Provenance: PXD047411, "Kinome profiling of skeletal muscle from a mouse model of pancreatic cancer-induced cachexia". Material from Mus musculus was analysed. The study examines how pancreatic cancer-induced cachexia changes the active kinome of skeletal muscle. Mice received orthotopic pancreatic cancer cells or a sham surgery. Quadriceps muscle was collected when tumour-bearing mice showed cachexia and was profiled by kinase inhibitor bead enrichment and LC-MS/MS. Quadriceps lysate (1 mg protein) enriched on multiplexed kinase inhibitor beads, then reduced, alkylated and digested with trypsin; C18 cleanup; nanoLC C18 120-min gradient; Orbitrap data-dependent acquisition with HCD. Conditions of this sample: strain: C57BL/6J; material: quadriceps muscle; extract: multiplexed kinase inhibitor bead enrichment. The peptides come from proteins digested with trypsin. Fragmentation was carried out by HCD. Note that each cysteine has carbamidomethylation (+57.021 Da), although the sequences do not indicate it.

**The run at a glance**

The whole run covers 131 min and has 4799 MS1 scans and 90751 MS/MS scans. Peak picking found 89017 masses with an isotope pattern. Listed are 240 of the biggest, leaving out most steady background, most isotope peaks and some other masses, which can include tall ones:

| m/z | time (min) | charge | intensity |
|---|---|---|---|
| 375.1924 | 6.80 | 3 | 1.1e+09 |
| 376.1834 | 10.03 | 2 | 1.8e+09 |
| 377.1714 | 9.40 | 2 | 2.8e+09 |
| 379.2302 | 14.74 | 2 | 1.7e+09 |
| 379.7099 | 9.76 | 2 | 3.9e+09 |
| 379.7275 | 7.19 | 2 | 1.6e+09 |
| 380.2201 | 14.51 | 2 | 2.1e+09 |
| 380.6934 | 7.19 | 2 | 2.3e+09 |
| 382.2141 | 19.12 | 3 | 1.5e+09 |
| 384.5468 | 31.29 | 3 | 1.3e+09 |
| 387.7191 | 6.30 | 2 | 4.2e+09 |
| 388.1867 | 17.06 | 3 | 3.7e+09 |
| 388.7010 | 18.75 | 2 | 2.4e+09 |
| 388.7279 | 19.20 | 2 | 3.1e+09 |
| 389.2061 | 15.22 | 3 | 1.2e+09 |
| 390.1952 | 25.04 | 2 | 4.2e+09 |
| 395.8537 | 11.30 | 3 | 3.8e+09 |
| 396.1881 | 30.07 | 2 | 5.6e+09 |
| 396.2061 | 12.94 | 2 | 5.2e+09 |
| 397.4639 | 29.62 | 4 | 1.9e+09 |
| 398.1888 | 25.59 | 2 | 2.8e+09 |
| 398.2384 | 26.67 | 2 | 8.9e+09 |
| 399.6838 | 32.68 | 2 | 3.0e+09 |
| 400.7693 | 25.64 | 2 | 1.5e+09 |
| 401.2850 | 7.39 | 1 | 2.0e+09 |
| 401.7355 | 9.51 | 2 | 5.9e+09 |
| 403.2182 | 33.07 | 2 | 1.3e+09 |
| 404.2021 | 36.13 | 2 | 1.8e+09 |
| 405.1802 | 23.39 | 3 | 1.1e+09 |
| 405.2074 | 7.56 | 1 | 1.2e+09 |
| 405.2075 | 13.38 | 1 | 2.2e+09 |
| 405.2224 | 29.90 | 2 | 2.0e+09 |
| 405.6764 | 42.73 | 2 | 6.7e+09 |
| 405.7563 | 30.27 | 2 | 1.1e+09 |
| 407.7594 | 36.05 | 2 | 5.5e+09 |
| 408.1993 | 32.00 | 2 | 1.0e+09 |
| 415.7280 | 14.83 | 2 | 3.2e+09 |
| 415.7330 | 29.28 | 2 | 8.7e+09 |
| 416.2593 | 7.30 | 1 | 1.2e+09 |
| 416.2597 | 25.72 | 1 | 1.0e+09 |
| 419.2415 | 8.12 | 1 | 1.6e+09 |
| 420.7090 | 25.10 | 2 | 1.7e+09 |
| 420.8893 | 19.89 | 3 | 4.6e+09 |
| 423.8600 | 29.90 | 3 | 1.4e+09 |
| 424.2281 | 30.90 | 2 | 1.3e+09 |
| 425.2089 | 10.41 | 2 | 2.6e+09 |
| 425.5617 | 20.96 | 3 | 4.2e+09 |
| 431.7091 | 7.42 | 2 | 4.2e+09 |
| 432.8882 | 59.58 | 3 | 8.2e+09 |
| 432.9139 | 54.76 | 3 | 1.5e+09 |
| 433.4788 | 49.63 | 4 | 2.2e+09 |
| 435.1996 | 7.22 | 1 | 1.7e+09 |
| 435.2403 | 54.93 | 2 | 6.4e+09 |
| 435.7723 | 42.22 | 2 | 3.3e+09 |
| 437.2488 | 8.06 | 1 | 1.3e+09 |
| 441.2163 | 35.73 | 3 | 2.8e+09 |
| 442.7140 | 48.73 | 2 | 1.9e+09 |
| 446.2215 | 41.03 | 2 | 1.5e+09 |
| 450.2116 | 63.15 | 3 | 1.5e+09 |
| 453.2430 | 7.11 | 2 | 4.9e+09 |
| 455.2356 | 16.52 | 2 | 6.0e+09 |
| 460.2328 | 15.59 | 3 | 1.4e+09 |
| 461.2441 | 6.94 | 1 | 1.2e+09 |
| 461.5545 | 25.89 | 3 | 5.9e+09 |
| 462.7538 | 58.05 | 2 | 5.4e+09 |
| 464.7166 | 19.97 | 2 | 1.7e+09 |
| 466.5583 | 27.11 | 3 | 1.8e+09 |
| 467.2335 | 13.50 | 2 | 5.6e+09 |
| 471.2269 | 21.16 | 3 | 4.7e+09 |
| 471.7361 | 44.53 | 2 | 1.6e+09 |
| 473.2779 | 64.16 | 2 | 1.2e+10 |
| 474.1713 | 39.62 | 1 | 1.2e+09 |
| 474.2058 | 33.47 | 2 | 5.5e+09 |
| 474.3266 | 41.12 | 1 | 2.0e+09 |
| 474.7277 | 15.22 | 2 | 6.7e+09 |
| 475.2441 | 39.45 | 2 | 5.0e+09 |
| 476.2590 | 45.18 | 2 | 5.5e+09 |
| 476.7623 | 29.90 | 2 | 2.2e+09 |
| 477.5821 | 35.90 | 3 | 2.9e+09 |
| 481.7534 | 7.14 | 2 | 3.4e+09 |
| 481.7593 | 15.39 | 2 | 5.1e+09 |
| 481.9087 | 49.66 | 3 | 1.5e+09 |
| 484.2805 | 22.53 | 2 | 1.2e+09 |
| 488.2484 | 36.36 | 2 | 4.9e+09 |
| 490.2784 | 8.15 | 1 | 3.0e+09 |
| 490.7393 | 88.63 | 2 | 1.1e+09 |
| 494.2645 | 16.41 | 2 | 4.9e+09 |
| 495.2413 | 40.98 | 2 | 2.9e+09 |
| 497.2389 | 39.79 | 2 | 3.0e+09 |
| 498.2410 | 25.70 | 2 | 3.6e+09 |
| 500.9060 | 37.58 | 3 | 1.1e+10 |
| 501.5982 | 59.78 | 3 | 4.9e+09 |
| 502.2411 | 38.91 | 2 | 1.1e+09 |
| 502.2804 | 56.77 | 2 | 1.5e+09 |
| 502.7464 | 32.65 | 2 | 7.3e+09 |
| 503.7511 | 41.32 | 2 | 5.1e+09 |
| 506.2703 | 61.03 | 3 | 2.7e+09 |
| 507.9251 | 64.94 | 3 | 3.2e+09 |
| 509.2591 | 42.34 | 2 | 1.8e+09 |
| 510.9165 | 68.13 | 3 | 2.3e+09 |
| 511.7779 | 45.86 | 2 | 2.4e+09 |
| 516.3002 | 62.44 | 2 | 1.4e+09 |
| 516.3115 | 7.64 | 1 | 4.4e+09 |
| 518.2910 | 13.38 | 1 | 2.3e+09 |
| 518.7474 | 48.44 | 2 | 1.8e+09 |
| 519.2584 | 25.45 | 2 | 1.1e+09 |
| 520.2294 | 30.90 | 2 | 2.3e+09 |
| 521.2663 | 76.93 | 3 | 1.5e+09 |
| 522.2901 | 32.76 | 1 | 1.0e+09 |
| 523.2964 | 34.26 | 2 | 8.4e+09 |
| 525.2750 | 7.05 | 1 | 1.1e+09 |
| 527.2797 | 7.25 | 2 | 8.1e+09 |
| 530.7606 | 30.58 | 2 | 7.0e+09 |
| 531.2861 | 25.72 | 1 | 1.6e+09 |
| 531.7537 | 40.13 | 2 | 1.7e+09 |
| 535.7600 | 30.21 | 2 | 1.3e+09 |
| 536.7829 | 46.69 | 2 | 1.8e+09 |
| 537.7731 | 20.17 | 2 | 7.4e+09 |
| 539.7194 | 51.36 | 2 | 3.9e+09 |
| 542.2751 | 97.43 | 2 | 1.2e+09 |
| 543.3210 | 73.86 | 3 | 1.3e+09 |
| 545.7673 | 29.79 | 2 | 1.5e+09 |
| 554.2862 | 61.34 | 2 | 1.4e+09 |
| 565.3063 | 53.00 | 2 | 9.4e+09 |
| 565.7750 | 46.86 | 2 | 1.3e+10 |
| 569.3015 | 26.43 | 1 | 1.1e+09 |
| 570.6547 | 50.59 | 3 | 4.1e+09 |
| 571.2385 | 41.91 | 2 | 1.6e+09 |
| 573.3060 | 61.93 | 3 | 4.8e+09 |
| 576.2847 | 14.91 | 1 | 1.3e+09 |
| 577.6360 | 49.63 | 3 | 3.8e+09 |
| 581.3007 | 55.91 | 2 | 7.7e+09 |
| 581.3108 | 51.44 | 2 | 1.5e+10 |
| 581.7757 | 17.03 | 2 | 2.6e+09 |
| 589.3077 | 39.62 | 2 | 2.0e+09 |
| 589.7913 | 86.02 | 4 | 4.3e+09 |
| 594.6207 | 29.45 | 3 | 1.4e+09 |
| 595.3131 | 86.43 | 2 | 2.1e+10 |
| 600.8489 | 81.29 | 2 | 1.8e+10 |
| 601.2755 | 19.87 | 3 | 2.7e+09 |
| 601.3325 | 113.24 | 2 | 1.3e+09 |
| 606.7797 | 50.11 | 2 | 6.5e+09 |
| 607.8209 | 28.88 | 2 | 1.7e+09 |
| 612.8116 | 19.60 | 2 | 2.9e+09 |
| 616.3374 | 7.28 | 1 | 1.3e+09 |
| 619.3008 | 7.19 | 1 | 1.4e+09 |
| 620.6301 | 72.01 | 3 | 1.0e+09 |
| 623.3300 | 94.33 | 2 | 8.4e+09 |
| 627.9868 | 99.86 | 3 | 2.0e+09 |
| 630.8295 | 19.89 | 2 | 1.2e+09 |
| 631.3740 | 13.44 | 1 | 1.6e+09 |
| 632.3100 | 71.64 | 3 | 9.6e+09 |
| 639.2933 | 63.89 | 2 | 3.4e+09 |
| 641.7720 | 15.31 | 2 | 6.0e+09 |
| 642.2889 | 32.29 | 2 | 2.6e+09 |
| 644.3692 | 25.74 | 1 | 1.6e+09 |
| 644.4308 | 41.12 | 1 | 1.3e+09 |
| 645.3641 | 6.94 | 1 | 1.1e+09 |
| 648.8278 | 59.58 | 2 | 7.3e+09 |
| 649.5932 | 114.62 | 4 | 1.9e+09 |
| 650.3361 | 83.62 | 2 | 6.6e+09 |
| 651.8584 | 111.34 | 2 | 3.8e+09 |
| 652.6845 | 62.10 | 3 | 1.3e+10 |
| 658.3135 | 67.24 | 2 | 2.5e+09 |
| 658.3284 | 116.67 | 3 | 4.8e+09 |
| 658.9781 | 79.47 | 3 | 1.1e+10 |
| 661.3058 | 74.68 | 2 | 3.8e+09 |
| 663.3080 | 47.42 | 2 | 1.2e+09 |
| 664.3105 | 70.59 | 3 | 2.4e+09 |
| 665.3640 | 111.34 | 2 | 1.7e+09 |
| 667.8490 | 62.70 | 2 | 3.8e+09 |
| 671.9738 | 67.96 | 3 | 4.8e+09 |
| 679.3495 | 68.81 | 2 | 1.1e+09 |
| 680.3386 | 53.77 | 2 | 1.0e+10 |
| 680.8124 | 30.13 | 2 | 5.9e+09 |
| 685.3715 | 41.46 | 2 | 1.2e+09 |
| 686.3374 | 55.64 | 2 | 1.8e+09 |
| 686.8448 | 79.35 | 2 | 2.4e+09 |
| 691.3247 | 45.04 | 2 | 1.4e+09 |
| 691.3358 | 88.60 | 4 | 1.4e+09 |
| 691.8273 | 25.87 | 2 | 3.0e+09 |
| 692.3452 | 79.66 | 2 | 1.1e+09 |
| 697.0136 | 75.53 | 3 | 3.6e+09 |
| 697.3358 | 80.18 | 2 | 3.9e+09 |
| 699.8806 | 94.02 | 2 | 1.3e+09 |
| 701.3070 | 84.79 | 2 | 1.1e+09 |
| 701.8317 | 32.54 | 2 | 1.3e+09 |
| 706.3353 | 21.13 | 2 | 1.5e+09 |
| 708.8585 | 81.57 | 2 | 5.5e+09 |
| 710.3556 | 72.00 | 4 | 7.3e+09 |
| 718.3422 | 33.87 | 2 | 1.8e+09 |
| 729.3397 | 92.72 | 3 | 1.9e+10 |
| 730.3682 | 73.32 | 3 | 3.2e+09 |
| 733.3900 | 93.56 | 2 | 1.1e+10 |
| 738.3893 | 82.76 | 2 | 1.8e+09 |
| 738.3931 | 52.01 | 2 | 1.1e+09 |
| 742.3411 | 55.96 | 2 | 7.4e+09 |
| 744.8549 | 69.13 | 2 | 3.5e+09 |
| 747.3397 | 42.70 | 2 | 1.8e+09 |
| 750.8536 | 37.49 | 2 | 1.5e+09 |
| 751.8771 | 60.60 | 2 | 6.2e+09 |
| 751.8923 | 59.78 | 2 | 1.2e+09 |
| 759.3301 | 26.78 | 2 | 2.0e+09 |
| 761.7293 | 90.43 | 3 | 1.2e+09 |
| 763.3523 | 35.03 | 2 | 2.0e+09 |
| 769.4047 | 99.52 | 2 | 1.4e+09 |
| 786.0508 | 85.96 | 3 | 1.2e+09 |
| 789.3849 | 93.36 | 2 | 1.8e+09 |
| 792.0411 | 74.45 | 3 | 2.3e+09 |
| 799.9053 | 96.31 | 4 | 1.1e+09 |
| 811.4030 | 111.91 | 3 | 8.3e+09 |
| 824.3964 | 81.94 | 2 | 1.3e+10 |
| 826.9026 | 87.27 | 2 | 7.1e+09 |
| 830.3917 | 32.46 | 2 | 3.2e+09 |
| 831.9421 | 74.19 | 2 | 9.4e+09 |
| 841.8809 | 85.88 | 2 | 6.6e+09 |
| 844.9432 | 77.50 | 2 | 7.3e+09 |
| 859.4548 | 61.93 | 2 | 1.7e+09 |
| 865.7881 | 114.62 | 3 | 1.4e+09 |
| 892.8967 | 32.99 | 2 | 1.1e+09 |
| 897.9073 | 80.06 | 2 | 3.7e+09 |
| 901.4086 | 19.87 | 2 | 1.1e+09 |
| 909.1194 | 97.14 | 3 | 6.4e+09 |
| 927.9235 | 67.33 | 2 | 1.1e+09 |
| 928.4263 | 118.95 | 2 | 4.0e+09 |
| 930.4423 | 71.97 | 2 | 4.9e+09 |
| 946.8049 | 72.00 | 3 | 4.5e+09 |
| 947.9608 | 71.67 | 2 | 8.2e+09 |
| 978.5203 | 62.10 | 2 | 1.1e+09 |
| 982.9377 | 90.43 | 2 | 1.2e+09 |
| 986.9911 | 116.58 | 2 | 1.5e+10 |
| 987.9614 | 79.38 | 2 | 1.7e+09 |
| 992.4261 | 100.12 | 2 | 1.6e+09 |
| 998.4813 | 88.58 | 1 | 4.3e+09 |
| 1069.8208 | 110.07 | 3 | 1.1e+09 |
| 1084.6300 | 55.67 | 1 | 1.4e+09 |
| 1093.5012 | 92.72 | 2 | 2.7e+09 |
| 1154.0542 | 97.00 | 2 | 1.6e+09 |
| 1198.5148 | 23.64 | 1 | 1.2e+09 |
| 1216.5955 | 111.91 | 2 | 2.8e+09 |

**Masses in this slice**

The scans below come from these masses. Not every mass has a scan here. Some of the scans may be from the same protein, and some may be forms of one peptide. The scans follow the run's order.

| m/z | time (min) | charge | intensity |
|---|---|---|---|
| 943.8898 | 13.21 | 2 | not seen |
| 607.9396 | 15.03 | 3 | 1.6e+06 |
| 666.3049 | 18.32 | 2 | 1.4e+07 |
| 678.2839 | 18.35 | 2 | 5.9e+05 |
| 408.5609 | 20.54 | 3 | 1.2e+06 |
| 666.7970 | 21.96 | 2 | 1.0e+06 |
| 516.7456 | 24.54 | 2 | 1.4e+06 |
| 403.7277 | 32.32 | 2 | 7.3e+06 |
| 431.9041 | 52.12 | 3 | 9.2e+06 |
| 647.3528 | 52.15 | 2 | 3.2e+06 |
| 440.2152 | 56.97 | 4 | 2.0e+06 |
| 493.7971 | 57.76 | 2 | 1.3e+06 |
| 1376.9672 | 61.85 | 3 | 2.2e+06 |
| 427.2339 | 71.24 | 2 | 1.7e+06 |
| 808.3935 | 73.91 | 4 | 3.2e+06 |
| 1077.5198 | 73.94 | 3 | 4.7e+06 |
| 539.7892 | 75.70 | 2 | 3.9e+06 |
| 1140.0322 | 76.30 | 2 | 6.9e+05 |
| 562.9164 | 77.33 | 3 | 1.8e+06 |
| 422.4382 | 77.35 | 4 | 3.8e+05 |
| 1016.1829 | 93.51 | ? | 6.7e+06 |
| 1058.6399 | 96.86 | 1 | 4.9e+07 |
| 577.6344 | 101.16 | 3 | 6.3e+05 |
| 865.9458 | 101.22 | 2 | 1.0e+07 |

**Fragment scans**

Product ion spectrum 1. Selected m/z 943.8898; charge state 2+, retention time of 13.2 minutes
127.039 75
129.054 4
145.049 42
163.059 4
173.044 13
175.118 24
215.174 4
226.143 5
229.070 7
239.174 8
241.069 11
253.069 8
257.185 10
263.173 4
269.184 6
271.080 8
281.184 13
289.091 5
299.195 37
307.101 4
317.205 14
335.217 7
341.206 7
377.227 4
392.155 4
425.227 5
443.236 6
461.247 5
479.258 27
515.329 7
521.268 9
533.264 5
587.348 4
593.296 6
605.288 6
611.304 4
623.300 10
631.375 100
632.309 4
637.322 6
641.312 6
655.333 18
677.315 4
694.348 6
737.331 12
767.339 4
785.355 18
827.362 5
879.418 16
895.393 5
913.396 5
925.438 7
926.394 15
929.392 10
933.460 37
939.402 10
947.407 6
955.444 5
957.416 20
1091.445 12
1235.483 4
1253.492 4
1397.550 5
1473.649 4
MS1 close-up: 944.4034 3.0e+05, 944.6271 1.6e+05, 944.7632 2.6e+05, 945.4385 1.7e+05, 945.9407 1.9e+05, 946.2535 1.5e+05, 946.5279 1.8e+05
Putative IDs: no peptide assigned

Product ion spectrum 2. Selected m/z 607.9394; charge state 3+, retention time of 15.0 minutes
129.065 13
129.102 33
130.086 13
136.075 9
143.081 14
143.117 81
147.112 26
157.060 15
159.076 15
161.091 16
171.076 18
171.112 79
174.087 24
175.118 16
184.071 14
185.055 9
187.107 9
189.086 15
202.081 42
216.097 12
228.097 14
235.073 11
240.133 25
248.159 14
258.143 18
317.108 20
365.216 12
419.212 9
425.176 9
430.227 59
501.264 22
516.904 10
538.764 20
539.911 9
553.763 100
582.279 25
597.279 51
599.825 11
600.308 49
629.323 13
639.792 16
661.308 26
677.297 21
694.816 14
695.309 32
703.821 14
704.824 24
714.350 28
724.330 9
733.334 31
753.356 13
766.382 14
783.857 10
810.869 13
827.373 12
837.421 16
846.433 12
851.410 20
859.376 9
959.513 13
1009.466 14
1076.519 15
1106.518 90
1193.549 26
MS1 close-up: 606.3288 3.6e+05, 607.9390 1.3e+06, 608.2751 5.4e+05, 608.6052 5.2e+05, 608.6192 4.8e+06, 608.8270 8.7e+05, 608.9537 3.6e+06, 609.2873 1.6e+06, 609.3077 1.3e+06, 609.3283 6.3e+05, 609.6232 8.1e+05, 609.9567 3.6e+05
Putative IDs: {"NSDVQDSPQHNPEQAR": "99%"}
Annotation: 175.118: y1 +R, 600.308: y5, 714.350: y6 +N, 851.410: y7 +H, 1076.519: y9 +PQ, 538.764: y9++, 582.279: y10++ +S, 639.792: y11++ +D, 703.821: y12++ +Q, 753.356: y13++ +V, 810.869: y14++ +D, 202.081: b2 +NS, 317.108: b3 +D, 694.816: y12-H2O++, 695.309: y12-NH3++, 184.071: b2-H2O, 185.055: b2-NH3, 174.087: a2

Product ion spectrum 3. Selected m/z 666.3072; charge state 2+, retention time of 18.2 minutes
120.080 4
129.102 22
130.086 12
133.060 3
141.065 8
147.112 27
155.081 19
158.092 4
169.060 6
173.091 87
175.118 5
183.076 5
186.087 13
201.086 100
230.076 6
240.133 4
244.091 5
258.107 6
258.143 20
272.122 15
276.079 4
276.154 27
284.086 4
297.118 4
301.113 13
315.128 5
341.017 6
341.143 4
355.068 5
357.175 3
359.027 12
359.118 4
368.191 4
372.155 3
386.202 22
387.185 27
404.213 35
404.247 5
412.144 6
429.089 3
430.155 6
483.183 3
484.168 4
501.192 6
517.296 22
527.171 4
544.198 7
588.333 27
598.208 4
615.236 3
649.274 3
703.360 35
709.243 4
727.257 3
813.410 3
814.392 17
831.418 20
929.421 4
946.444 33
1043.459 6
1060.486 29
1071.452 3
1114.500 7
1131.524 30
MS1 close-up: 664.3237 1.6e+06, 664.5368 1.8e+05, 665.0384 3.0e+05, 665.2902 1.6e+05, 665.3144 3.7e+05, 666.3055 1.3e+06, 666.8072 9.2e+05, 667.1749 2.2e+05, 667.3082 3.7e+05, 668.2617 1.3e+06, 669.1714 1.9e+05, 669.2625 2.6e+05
Putative IDs: {"AEANDQDAIQEK": "99%"}
Annotation: 147.112: y1 +K, 276.154: y2 +E, 404.213: y3 +Q, 517.296: y4 +I, 588.333: y5 +A, 703.360: y6 +D, 831.418: y7 +Q, 946.444: y8 +D, 1060.486: y9 +N, 1131.524: y10 +A, 201.086: b2 +AE, 272.122: b3 +A, 501.192: b5 +ND, 129.102: y1-H2O, 130.086: y1-NH3, 258.143: y2-H2O, 386.202: y3-H2O, 387.185: y3-NH3, 813.410: y7-H2O, 814.392: y7-NH3, 929.421: y8-NH3, 1043.459: y9-NH3, 1114.500: y10-NH3, 183.076: b2-H2O, 483.183: b5-H2O, 484.168: b5-NH3, 727.257: b7-NH3, 173.091: a2, 158.092: internal AN-CO, 186.087: internal AN, 230.076: internal ND, 244.091: internal DQ, 258.107: internal QE, 297.118: internal EAN-H2O, 301.113: internal AND, 315.128: internal EAN, 359.118: internal DQD, 430.155: internal EAND

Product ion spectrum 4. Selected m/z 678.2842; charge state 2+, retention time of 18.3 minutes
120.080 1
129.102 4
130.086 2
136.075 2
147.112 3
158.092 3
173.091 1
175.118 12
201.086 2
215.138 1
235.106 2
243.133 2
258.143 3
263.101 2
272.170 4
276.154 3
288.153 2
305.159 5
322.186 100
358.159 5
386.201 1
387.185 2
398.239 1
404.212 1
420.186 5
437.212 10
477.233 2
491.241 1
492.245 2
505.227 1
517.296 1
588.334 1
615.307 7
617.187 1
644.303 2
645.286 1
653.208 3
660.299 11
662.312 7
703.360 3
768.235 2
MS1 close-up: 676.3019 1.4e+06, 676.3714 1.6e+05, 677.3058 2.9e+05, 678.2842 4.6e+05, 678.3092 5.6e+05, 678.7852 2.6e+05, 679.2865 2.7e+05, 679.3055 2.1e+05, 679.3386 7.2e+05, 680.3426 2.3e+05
Putative IDs: {"AEANDQDAIQEK and an aluminium ion in place of three protons (+23.958 Da), position not fixed by the fragments": "40%"}
Annotation: 147.112: y1 +K, 276.154: y2 +E, 404.212: y3 +Q, 517.296: y4 +I, 588.334: y5 +A, 703.360: y6 +D, 201.086: b2 +AE, 653.208: b6, 768.235: b7 +D, 129.102: y1-H2O, 130.086: y1-NH3, 258.143: y2-H2O, 386.201: y3-H2O, 387.185: y3-NH3, 173.091: a2

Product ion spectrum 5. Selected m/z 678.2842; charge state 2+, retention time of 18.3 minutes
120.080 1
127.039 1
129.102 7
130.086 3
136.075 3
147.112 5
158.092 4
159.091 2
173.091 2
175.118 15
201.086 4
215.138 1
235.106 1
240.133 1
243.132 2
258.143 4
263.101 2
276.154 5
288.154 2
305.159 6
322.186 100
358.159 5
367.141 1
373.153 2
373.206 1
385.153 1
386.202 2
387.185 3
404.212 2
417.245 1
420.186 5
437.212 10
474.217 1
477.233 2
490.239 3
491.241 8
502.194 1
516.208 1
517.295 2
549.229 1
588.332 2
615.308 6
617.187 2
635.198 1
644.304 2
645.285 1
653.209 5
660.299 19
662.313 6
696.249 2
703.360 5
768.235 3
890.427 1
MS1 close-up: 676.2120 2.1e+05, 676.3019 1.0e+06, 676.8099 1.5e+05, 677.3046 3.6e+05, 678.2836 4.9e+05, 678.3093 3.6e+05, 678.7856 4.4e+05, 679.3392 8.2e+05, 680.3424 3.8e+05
Against scan 3, the neutral mass is about 23.95 Da heavier. Recurring here: scan 3's b2, y1, y2, y3, y4, y5 and y6.
Putative IDs: {"AEANDQDAIQEK + an aluminium ion in place of three protons (+23.958 Da) (site open)": "90%"}
Annotation: 147.112: y1 +K, 276.154: y2 +E, 404.212: y3 +Q, 517.295: y4 +I, 588.332: y5 +A, 703.360: y6 +D, 201.086: b2 +AE, 653.209: b6, 768.235: b7 +D, 129.102: y1-H2O, 130.086: y1-NH3, 258.143: y2-H2O, 386.202: y3-H2O, 387.185: y3-NH3, 635.198: b6-H2O, 173.091: a2

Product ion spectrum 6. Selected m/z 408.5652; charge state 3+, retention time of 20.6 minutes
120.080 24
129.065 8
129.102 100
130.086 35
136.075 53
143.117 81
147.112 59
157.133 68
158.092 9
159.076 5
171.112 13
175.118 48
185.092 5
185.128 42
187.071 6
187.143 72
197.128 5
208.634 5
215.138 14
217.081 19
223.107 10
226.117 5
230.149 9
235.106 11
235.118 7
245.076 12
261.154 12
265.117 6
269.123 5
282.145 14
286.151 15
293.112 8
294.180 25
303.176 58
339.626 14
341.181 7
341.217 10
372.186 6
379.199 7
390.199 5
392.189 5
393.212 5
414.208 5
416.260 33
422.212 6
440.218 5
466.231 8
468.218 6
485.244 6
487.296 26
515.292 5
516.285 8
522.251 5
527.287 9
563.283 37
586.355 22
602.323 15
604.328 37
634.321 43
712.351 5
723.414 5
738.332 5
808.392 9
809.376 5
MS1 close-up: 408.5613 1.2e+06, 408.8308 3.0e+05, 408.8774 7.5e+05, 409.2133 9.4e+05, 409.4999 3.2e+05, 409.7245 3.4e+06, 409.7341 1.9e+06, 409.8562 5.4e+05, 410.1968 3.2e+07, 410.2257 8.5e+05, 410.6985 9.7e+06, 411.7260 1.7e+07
Putative IDs: {"GLGATTHPTAAVK": "90%"}
Annotation: 147.112: y1 +K, 586.355: y6, 723.414: y7 +H, 527.287: y11++, 171.112: b2 +GL, 129.102: y1-H2O, 130.086: y1-NH3, 143.117: a2
Likely interfering peptide: TKYETDAIQR/3 at m/z 408.88, with 175.118: y1, 230.149: b2, 303.176: y2, 393.212: b3, 416.260: y3, 487.296: y4, 522.251: b4, 602.323: y5, 738.332: b6

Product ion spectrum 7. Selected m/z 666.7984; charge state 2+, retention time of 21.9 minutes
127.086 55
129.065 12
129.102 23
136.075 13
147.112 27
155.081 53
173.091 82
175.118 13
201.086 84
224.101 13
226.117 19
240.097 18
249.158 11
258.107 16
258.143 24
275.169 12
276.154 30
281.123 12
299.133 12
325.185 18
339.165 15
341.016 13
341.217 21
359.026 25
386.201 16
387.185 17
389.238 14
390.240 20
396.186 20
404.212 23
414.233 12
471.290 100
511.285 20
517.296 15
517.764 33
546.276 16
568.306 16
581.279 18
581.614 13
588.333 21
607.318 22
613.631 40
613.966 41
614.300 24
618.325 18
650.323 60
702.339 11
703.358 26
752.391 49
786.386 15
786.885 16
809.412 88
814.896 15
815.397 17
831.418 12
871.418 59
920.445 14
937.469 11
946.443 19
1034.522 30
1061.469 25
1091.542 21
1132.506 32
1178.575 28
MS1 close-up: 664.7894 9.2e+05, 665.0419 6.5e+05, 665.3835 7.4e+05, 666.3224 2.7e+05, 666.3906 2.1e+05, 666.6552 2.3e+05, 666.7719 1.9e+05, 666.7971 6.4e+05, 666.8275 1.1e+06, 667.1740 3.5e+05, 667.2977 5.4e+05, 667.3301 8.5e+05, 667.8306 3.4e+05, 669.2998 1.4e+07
Against scan 3, this peptide measures about 0.98 Da heavier. Shared peaks include that scan's y1, y2, y3, y4, y5, y6, y7 and y8. Shifted by that mass: that scan's y9 to 1061.469, y10 to 1132.506.
Putative IDs: {"AEAN[Deamidated]DQDAIQEK": "99%"}
Annotation: 147.112: y1 +K, 276.154: y2 +E, 404.212: y3 +Q, 517.296: y4 +I, 588.333: y5 +A, 703.358: y6 +D, 831.418: y7 +Q, 946.443: y8 +D, 1061.469: y9 +N[Deamidated], 1132.506: y10 +A, 201.086: b2 +AE, 129.102: y1-H2O, 258.143: y2-H2O, 386.201: y3-H2O, 387.185: y3-NH3, 173.091: a2

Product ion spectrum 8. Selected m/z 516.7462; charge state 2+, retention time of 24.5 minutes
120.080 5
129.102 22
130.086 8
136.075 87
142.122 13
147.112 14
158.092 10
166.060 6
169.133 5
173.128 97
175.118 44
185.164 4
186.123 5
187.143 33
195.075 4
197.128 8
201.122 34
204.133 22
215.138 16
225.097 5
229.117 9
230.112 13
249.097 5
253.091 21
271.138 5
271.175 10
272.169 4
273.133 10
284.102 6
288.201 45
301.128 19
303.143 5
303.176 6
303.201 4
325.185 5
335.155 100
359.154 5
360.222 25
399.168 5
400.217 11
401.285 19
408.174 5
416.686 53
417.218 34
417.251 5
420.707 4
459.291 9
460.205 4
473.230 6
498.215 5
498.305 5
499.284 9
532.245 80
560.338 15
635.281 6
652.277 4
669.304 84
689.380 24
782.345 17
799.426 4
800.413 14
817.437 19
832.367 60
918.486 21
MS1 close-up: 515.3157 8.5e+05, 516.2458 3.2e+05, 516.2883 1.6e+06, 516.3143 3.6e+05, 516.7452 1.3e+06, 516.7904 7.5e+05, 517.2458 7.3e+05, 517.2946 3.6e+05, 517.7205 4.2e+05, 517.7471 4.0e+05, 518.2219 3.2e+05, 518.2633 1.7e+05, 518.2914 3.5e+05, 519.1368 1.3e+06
Putative IDs: {"SLYHDNAGR": "99%"}
Annotation: 175.118: y1 +R, 303.176: y3 +AG, 417.218: y4 +N, 532.245: y5 +D, 669.304: y6 +H, 335.155: y6++, 832.367: y7 +Y, 416.686: y7++, 473.230: y8++ +L, 201.122: b2 +SL, 158.092: y1-NH3, 652.277: y6-NH3, 408.174: y7-NH3++, 173.128: a2, 225.097: internal HD-CO, 253.091: internal HD, 273.133: internal YH-CO, 301.128: internal YH, 136.075: Imm-Y

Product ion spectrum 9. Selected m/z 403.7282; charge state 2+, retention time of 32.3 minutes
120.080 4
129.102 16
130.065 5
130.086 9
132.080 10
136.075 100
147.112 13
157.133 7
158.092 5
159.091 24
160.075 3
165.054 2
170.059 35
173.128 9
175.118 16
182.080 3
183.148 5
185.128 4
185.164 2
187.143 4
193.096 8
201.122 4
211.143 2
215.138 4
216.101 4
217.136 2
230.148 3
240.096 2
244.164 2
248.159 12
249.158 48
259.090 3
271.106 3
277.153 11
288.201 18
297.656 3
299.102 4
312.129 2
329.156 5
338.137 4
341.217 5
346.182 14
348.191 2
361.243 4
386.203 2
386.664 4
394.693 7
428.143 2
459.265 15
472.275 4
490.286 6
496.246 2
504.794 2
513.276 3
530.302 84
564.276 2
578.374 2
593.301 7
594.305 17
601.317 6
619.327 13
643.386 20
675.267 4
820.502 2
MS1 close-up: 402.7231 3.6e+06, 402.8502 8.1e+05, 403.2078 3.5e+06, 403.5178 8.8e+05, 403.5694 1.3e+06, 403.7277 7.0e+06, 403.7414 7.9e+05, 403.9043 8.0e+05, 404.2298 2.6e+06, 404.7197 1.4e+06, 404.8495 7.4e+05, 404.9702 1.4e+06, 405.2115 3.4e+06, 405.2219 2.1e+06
Putative IDs: {"YLALNGR": "99%"}
Annotation: 175.118: y1 +R, 346.182: y3 +NG, 459.265: y4 +L, 530.302: y5 +A, 643.386: y6 +L, 277.153: b2 +YL, 348.191: b3 +A, 158.092: y1-NH3, 329.156: y3-NH3, 513.276: y5-NH3, 249.158: a2, 157.133: internal LA-CO, 185.128: internal LA, 136.075: Imm-Y

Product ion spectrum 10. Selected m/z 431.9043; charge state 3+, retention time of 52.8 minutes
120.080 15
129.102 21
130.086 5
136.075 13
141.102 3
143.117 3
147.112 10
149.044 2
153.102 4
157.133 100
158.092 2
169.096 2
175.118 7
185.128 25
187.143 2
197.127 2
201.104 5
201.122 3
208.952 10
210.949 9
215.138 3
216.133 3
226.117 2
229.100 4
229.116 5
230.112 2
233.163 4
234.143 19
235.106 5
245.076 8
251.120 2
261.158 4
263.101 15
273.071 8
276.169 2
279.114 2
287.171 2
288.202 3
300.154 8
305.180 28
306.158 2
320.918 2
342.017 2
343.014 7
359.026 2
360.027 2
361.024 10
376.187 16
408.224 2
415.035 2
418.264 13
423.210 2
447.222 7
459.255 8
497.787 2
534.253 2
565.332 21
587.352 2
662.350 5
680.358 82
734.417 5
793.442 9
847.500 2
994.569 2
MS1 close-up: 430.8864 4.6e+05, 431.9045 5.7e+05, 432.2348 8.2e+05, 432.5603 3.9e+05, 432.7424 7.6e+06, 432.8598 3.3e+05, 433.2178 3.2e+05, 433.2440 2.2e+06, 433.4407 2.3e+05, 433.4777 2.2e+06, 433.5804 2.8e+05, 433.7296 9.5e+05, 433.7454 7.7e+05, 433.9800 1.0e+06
Putative IDs: {"APMFIFKPQSK": "90%"}
Annotation: 147.112: y1 +K, 234.143: y2 +S, 459.255: y4 +PQ, 587.352: y5 +K, 734.417: y6 +F, 847.500: y7 +I, 994.569: y8 +F, 497.787: y8++, 408.224: y10+++ +PM, 169.096: b2 +AP, 129.102: y1-H2O, 130.086: y1-NH3, 216.133: y2-H2O, 141.102: a2, 120.080: Imm-F
Likely interfering peptide: ALDFIASK/2 at m/z 432.74, with 185.128: b2, 300.154: b3, 305.180: y3, 418.264: y4, 447.222: b4, 565.332: y5, 680.358: y6, 793.442: y7

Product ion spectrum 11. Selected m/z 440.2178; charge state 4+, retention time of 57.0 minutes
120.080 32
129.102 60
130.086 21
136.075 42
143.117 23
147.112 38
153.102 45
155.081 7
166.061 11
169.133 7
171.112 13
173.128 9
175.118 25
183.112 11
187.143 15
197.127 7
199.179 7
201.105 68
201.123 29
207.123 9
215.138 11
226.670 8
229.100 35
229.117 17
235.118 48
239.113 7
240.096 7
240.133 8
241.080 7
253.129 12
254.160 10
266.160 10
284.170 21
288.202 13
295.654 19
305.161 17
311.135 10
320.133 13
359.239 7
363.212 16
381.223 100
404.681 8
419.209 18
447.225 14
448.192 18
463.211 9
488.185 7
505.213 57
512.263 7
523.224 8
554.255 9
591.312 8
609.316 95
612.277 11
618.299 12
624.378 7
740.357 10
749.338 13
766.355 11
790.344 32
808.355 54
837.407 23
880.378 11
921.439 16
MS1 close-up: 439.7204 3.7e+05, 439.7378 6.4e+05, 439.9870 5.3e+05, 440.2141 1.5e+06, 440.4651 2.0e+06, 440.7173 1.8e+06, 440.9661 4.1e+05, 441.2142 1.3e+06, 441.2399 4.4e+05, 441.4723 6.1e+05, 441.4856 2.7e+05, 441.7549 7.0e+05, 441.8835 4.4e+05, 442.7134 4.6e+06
Putative IDs: {"EAHQGLDGLPMPMPHK": "99%"}
Annotation: 147.112: y1 +K, 284.170: y2 +H, 381.223: y3 +P, 512.263: y4 +M, 609.316: y5 +P, 305.161: y5++, 740.357: y6 +M, 837.407: y7 +P, 419.209: y7++, 523.224: b5, 808.355: b8 +LDG, 404.681: b8++, 921.439: b9 +L, 129.102: y1-H2O, 130.086: y1-NH3, 266.160: y2-H2O, 363.212: y3-H2O, 320.133: b3-H2O, 448.192: b4-H2O, 505.213: b5-H2O, 618.299: b6-H2O, 790.344: b8-H2O, 143.117: internal GL-CO, 171.112: internal GL, 201.105: internal PM-CO, 201.123: internal LD-CO, 207.123: internal PH-CO, 229.100: internal PM, 229.117: internal LD, 235.118: internal PH, 463.211: internal PMPH

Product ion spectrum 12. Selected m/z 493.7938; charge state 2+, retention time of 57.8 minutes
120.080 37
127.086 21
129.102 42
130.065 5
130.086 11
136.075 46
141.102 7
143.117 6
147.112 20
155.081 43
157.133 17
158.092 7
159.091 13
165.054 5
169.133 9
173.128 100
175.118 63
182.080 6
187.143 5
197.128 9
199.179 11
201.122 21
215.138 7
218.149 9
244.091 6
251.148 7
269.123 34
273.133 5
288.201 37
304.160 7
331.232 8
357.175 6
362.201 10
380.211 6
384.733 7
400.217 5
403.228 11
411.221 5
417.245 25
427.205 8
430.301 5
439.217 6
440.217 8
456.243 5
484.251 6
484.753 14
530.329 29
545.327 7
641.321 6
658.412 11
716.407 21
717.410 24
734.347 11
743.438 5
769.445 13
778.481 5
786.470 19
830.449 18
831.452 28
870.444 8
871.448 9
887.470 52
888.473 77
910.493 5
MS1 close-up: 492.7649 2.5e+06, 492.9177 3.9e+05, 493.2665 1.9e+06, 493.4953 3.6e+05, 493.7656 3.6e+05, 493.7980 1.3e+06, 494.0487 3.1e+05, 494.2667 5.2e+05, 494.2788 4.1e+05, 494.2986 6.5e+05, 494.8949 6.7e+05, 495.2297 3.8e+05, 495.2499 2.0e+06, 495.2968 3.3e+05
Putative IDs: {"TVQLDVLAK": "98%"}
Annotation: 147.112: y1 +K, 218.149: y2 +A, 331.232: y3 +L, 430.301: y4 +V, 545.327: y5 +D, 658.412: y6 +L, 786.470: y7 +Q, 201.122: b2 +TV, 769.445: b7, 129.102: y1-H2O, 130.086: y1-NH3, 384.733: y7-H2O++, 173.128: a2, 357.175: internal QLD, 456.243: internal VQLD

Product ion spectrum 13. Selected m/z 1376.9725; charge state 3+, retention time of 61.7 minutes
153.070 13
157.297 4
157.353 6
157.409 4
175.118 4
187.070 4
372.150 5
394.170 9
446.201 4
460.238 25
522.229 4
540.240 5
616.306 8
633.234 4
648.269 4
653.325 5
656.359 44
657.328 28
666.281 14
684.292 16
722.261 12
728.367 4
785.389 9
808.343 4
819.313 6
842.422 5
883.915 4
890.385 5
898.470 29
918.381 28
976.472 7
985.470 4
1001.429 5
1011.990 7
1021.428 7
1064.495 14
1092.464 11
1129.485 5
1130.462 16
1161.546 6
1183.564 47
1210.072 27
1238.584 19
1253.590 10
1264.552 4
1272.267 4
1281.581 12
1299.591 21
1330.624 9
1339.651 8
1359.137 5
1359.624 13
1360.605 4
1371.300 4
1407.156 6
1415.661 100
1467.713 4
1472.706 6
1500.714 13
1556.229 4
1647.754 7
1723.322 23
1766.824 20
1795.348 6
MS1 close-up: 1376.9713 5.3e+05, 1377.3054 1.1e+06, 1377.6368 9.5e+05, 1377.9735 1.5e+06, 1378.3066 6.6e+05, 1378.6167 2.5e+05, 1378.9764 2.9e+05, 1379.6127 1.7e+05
Putative IDs: unidentified

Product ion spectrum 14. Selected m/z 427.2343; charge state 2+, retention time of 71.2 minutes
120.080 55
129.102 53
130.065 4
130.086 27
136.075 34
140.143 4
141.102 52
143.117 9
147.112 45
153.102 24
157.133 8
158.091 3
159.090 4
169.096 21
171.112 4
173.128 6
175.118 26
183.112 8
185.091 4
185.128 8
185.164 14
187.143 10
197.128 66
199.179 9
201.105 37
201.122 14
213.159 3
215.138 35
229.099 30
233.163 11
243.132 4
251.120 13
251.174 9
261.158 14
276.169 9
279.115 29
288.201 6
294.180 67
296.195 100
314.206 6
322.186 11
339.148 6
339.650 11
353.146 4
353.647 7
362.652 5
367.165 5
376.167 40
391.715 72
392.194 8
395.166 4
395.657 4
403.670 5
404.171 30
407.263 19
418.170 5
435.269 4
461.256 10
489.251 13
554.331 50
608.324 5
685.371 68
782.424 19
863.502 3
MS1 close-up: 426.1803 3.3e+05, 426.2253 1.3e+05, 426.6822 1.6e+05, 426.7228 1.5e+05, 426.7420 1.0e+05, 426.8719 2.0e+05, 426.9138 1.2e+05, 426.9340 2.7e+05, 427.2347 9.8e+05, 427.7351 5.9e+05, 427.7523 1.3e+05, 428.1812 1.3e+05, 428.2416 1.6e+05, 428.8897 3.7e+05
Compared with scan 10, the neutral mass is about 440.24 Da lighter. Recurring here: that scan's b2 and y1. Moved by the same mass: scan 10's y6 to 294.180 (y2 here), y7 to 407.263 (y3 here), y8 to 554.331 (y4 here).
Putative IDs: {"APMFIFK": "99%"}
Annotation: 147.112: y1 +K, 294.180: y2 +F, 407.263: y3 +I, 554.331: y4 +F, 685.371: y5 +M, 782.424: y6 +P, 391.715: y6++, 169.096: b2 +AP, 129.102: y1-H2O, 130.086: y1-NH3, 276.169: y2-H2O, 141.102: a2, 376.167: internal PMF, 489.251: internal PMFI, 120.080: Imm-F

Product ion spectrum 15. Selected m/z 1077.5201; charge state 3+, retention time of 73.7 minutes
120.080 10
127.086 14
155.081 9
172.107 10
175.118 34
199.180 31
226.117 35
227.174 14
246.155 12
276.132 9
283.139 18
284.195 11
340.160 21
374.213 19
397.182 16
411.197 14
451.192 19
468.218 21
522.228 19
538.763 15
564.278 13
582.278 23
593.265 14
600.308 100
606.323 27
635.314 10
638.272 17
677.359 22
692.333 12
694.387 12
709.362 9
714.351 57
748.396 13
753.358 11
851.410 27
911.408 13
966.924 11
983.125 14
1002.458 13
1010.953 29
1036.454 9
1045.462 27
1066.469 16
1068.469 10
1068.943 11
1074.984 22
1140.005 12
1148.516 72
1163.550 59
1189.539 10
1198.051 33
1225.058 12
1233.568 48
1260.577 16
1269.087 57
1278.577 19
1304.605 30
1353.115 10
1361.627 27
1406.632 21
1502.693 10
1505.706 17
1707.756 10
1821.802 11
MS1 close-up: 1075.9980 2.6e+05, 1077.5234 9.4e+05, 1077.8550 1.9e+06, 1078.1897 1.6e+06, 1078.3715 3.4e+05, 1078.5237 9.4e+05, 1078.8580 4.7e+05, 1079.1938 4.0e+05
Relative to scan 2, this peptide measures about 1408.74 Da heavier. Shared peaks include scan 2's y1, y5, y6, y7, y9++, y10++ and y13++.
Putative IDs: {"LLGPQNAAAVFQAQNSDVQDSPQHNPEQAR": "99%"}
Annotation: 175.118: y1 +R, 246.155: y2 +A, 374.213: y3 +Q, 600.308: y5 +PE, 714.351: y6 +N, 851.410: y7 +H, 538.763: y9++ +PQ, 1163.550: y10 +S, 582.278: y10++, 1278.577: y11 +D, 1406.632: y12 +Q, 1505.706: y13 +V, 753.358: y13++, 1707.756: y15 +SD, 1821.802: y16 +N, 911.408: y16++, 1010.953: y18++ +AQ, 1074.984: y19++ +Q, 1148.516: y20++ +F, 1198.051: y21++ +V, 1233.568: y22++ +A, 1269.087: y23++ +A, 1304.605: y24++ +A, 1361.627: y25++ +N, 983.125: y27+++ +PQ, 1502.693: y28++ +G, 227.174: b2 +LL, 284.195: b3 +G, 694.387: b7, 1260.577: y11-H2O, 966.924: y17-NH3++, 1066.469: y19-NH3++, 1140.005: y20-NH3++, 1189.539: y21-NH3++, 1225.058: y22-NH3++, 1353.115: y25-NH3++, 606.323: b6-NH3, 677.359: b7-NH3, 748.396: b8-NH3, 199.180: a2, 127.086: internal GP-CO, 155.081: internal GP, 226.117: internal PQ, 276.132: internal FQ, 283.139: internal GPQ, 340.160: internal PQN, 397.182: internal GPQN, 411.197: internal PQNA, 120.080: Imm-F

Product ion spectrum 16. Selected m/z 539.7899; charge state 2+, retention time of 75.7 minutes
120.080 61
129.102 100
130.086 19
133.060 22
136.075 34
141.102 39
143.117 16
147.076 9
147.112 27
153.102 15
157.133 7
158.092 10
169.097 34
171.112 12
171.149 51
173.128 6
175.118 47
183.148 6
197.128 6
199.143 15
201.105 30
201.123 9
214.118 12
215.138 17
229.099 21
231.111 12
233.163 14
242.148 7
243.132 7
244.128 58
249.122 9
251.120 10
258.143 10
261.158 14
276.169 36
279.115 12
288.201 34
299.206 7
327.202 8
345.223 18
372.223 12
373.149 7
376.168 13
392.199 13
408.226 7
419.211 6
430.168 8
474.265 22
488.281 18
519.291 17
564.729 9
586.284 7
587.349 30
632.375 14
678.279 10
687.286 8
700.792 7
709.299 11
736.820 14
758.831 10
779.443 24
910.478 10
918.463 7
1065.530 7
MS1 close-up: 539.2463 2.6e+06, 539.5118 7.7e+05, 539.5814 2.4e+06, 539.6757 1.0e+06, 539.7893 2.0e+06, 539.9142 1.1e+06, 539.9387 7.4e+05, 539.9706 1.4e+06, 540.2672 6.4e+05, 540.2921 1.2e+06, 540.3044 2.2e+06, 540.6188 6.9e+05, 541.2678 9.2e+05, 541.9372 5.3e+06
Compared with scan 10, this peptide measures about 215.13 Da lighter. The peaks in common include that scan's b2. Moved by the same mass: scan 10's y4 to 244.128 (y2 here), y5 to 372.223 (y3 here), y6 to 519.291 (y4 here), y7 to 632.375 (y5 here), y8 to 779.443 (y6 here).
Putative IDs: {"APMFIFKPQ": "99%"}
Annotation: 147.076: y1 +Q, 244.128: y2 +P, 372.223: y3 +K, 519.291: y4 +F, 632.375: y5 +I, 779.443: y6 +F, 910.478: y7 +M, 169.097: b2 +AP, 141.102: a2, 376.168: internal PMF, 392.199: internal MFI, 408.226: internal FIF, 120.080: Imm-F

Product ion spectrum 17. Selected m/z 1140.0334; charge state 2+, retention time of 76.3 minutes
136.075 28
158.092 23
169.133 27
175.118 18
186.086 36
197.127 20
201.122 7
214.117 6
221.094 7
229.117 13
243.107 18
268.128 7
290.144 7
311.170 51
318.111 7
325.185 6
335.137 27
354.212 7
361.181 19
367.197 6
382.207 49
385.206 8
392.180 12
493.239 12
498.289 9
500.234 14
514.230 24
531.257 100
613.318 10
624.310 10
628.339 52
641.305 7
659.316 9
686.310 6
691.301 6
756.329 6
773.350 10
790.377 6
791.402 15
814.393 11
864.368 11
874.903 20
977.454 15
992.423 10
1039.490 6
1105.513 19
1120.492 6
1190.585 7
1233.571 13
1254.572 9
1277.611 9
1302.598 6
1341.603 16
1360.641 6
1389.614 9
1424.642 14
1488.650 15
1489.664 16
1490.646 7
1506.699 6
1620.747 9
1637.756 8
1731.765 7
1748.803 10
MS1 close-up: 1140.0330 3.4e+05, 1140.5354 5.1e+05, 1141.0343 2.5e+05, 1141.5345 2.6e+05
Putative IDs: {"IPSTVDSNYQQSSVNQPVNAM": "99%"}
Annotation: 221.094: y2 +AM, 335.137: y3 +N, 531.257: y5 +PV, 659.316: y6 +Q, 773.350: y7 +N, 1302.598: y12, 498.289: b5, 613.318: b6 +D, 814.393: b8 +SN, 977.454: b9 +Y, 1105.513: b10 +Q, 1233.571: b11 +Q, 1506.699: b14 +SSV, 1620.747: b15 +N, 1748.803: b16 +Q, 318.111: y3-NH3, 514.230: y5-NH3, 756.329: y7-NH3, 1389.614: b13-H2O, 1489.664: b14-NH3, 1731.765: b16-NH3, 311.170: internal PVN, 325.185: internal QPV, 382.207: internal PVNA, 385.206: internal PSTV, 500.234: internal PSTVD, 136.075: Imm-Y

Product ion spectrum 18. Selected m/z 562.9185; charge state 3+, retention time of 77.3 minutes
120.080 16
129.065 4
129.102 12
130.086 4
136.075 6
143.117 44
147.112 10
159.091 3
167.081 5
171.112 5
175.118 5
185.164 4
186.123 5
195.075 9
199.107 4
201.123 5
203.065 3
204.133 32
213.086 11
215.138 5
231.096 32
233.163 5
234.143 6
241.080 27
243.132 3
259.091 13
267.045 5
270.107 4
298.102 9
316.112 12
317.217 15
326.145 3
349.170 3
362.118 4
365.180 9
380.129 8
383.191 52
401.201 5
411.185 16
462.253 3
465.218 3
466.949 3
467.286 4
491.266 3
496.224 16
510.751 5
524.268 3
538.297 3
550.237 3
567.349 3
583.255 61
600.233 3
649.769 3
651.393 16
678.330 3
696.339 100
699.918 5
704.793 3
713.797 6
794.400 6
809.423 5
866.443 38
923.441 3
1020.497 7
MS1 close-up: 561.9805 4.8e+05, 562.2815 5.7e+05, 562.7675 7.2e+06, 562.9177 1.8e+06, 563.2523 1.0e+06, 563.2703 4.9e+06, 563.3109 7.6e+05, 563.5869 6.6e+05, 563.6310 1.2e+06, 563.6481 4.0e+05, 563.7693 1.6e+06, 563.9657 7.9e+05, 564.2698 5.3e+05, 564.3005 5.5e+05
Putative IDs: no reliable match

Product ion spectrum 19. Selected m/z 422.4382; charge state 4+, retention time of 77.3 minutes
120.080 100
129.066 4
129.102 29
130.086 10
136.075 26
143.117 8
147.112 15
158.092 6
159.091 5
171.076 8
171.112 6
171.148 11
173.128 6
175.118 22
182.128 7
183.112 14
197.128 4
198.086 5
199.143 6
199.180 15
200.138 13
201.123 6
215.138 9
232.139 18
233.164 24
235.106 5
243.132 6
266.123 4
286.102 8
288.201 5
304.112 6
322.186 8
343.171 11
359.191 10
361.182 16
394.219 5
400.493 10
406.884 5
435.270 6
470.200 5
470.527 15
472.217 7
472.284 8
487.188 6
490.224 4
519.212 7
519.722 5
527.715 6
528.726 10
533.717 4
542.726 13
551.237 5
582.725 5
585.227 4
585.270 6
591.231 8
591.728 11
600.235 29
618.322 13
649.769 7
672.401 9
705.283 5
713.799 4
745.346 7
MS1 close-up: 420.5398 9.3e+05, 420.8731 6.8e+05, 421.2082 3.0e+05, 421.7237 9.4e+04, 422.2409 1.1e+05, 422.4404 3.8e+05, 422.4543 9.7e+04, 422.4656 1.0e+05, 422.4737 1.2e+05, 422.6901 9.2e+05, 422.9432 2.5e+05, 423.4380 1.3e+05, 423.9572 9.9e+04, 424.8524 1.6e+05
Putative IDs: {"FIQVPENMSIEEGR with a calcium ion in place of two protons (+37.947 Da); the site is not settled": "90%"}
Annotation: 175.118: y1 +R, 232.139: y2 +G, 361.182: y3 +E, 490.224: y4 +E, 600.235: y10++, 649.769: y11++ +V, 713.799: y12++ +Q, 158.092: y1-NH3, 343.171: y3-H2O, 472.217: y4-H2O, 591.231: y10-H2O++, 705.283: y12-NH3++, 233.164: a2, 120.080: Imm-F, 591.728: y10-H2O++ iso1

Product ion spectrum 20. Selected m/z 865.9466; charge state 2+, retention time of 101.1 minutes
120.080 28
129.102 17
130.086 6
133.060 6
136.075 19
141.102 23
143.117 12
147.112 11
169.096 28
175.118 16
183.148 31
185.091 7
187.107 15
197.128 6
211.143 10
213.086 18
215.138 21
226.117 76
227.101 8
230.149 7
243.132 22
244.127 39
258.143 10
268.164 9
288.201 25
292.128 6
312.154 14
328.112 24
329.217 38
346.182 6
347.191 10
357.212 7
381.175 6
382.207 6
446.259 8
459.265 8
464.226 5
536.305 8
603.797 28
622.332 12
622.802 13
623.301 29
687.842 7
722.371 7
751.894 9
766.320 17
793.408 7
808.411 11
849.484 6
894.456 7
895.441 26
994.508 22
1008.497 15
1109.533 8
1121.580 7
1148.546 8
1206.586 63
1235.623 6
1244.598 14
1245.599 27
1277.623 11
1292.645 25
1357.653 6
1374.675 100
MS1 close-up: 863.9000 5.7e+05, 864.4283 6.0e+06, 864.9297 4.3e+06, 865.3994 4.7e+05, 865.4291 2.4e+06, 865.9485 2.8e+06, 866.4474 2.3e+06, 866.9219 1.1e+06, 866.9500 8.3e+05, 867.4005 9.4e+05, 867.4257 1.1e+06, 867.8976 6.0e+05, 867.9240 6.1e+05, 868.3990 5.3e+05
Putative IDs: {"VSGLPAPDVSWYLNGR": "99%"}
Annotation: 175.118: y1 +R, 346.182: y3 +NG, 459.265: y4 +L, 622.332: y5 +Y, 808.411: y6 +W, 895.441: y7 +S, 994.508: y8 +V, 1109.533: y9 +D, 1206.586: y10 +P, 603.797: y10++, 1277.623: y11 +A, 1374.675: y12 +P, 687.842: y12++, 187.107: b2 +VS, 244.127: b3 +G, 357.212: b4 +L, 1357.653: y12-NH3, 169.096: b2-H2O, 226.117: b3-H2O, 329.217: a4, 183.148: internal LP-CO, 185.091: internal PD-CO, 211.143: internal LP, 213.086: internal PD, 258.143: internal SGL, 268.164: internal GLP, 312.154: internal PDV, 381.175: internal PAPD, 136.075: Imm-Y

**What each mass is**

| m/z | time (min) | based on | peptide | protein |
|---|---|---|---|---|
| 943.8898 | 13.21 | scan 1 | no label | - |
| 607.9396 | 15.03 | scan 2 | NSDVQDSPQHNPEQAR | Myot |
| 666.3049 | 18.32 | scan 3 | AEANDQDAIQEK | Myot |
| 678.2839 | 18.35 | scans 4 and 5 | AEANDQDAIQEK plus an aluminium ion in place of three protons (+23.958 Da), site not determined | Myot |
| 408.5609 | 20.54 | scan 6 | GLGATTHPTAAVK | Hk2 |
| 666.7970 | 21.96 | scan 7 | AEAN[Deamidated]DQDAIQEK | Myot |
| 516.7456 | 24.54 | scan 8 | SLYHDNAGR | Myot |
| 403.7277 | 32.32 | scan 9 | YLALNGR | Myot |
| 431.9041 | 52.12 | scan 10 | APMFIFKPQSK | Myot |
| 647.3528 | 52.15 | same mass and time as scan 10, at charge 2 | APMFIFKPQSK | Myot |
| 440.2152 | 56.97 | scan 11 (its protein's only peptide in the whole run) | EAHQGLDGLPMPMPHK | Tecr (rests on one peptide) |
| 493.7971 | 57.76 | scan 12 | TVQLDVLAK | Myot |
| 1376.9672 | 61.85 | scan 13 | no label | - |
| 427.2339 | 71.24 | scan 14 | APMFIFK | Myot |
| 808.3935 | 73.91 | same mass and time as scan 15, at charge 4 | LLGPQNAAAVFQAQNSDVQDSPQHNPEQAR | Myot |
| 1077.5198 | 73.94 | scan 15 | LLGPQNAAAVFQAQNSDVQDSPQHNPEQAR | Myot |
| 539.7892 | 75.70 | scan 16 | APMFIFKPQ | Myot |
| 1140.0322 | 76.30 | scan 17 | IPSTVDSNYQQSSVNQPVNAM | Myot |
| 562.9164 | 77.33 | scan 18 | no label | - |
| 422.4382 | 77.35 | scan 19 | FIQVPENMSIEEGR, carrying a calcium ion in place of two protons (+37.947 Da) at an undetermined site | Myot |
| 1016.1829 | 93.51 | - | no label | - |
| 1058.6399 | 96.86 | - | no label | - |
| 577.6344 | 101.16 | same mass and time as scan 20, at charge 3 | VSGLPAPDVSWYLNGR | Myot |
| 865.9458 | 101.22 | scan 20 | VSGLPAPDVSWYLNGR | Myot |

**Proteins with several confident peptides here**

- Scans 2, 3, 5, 7, 8, 9, 10, 12, 14, 15, 16, 17, 19 and 20: 12 peptides of Myotilin (Myot, Q9JIF9). These scans cover residues 111-131, 188-217, 233-244, 250-263, 271-286, 333-341, 346-356, 395-403 and 461-467 of its 496 residues. Scan 4 may belong here too.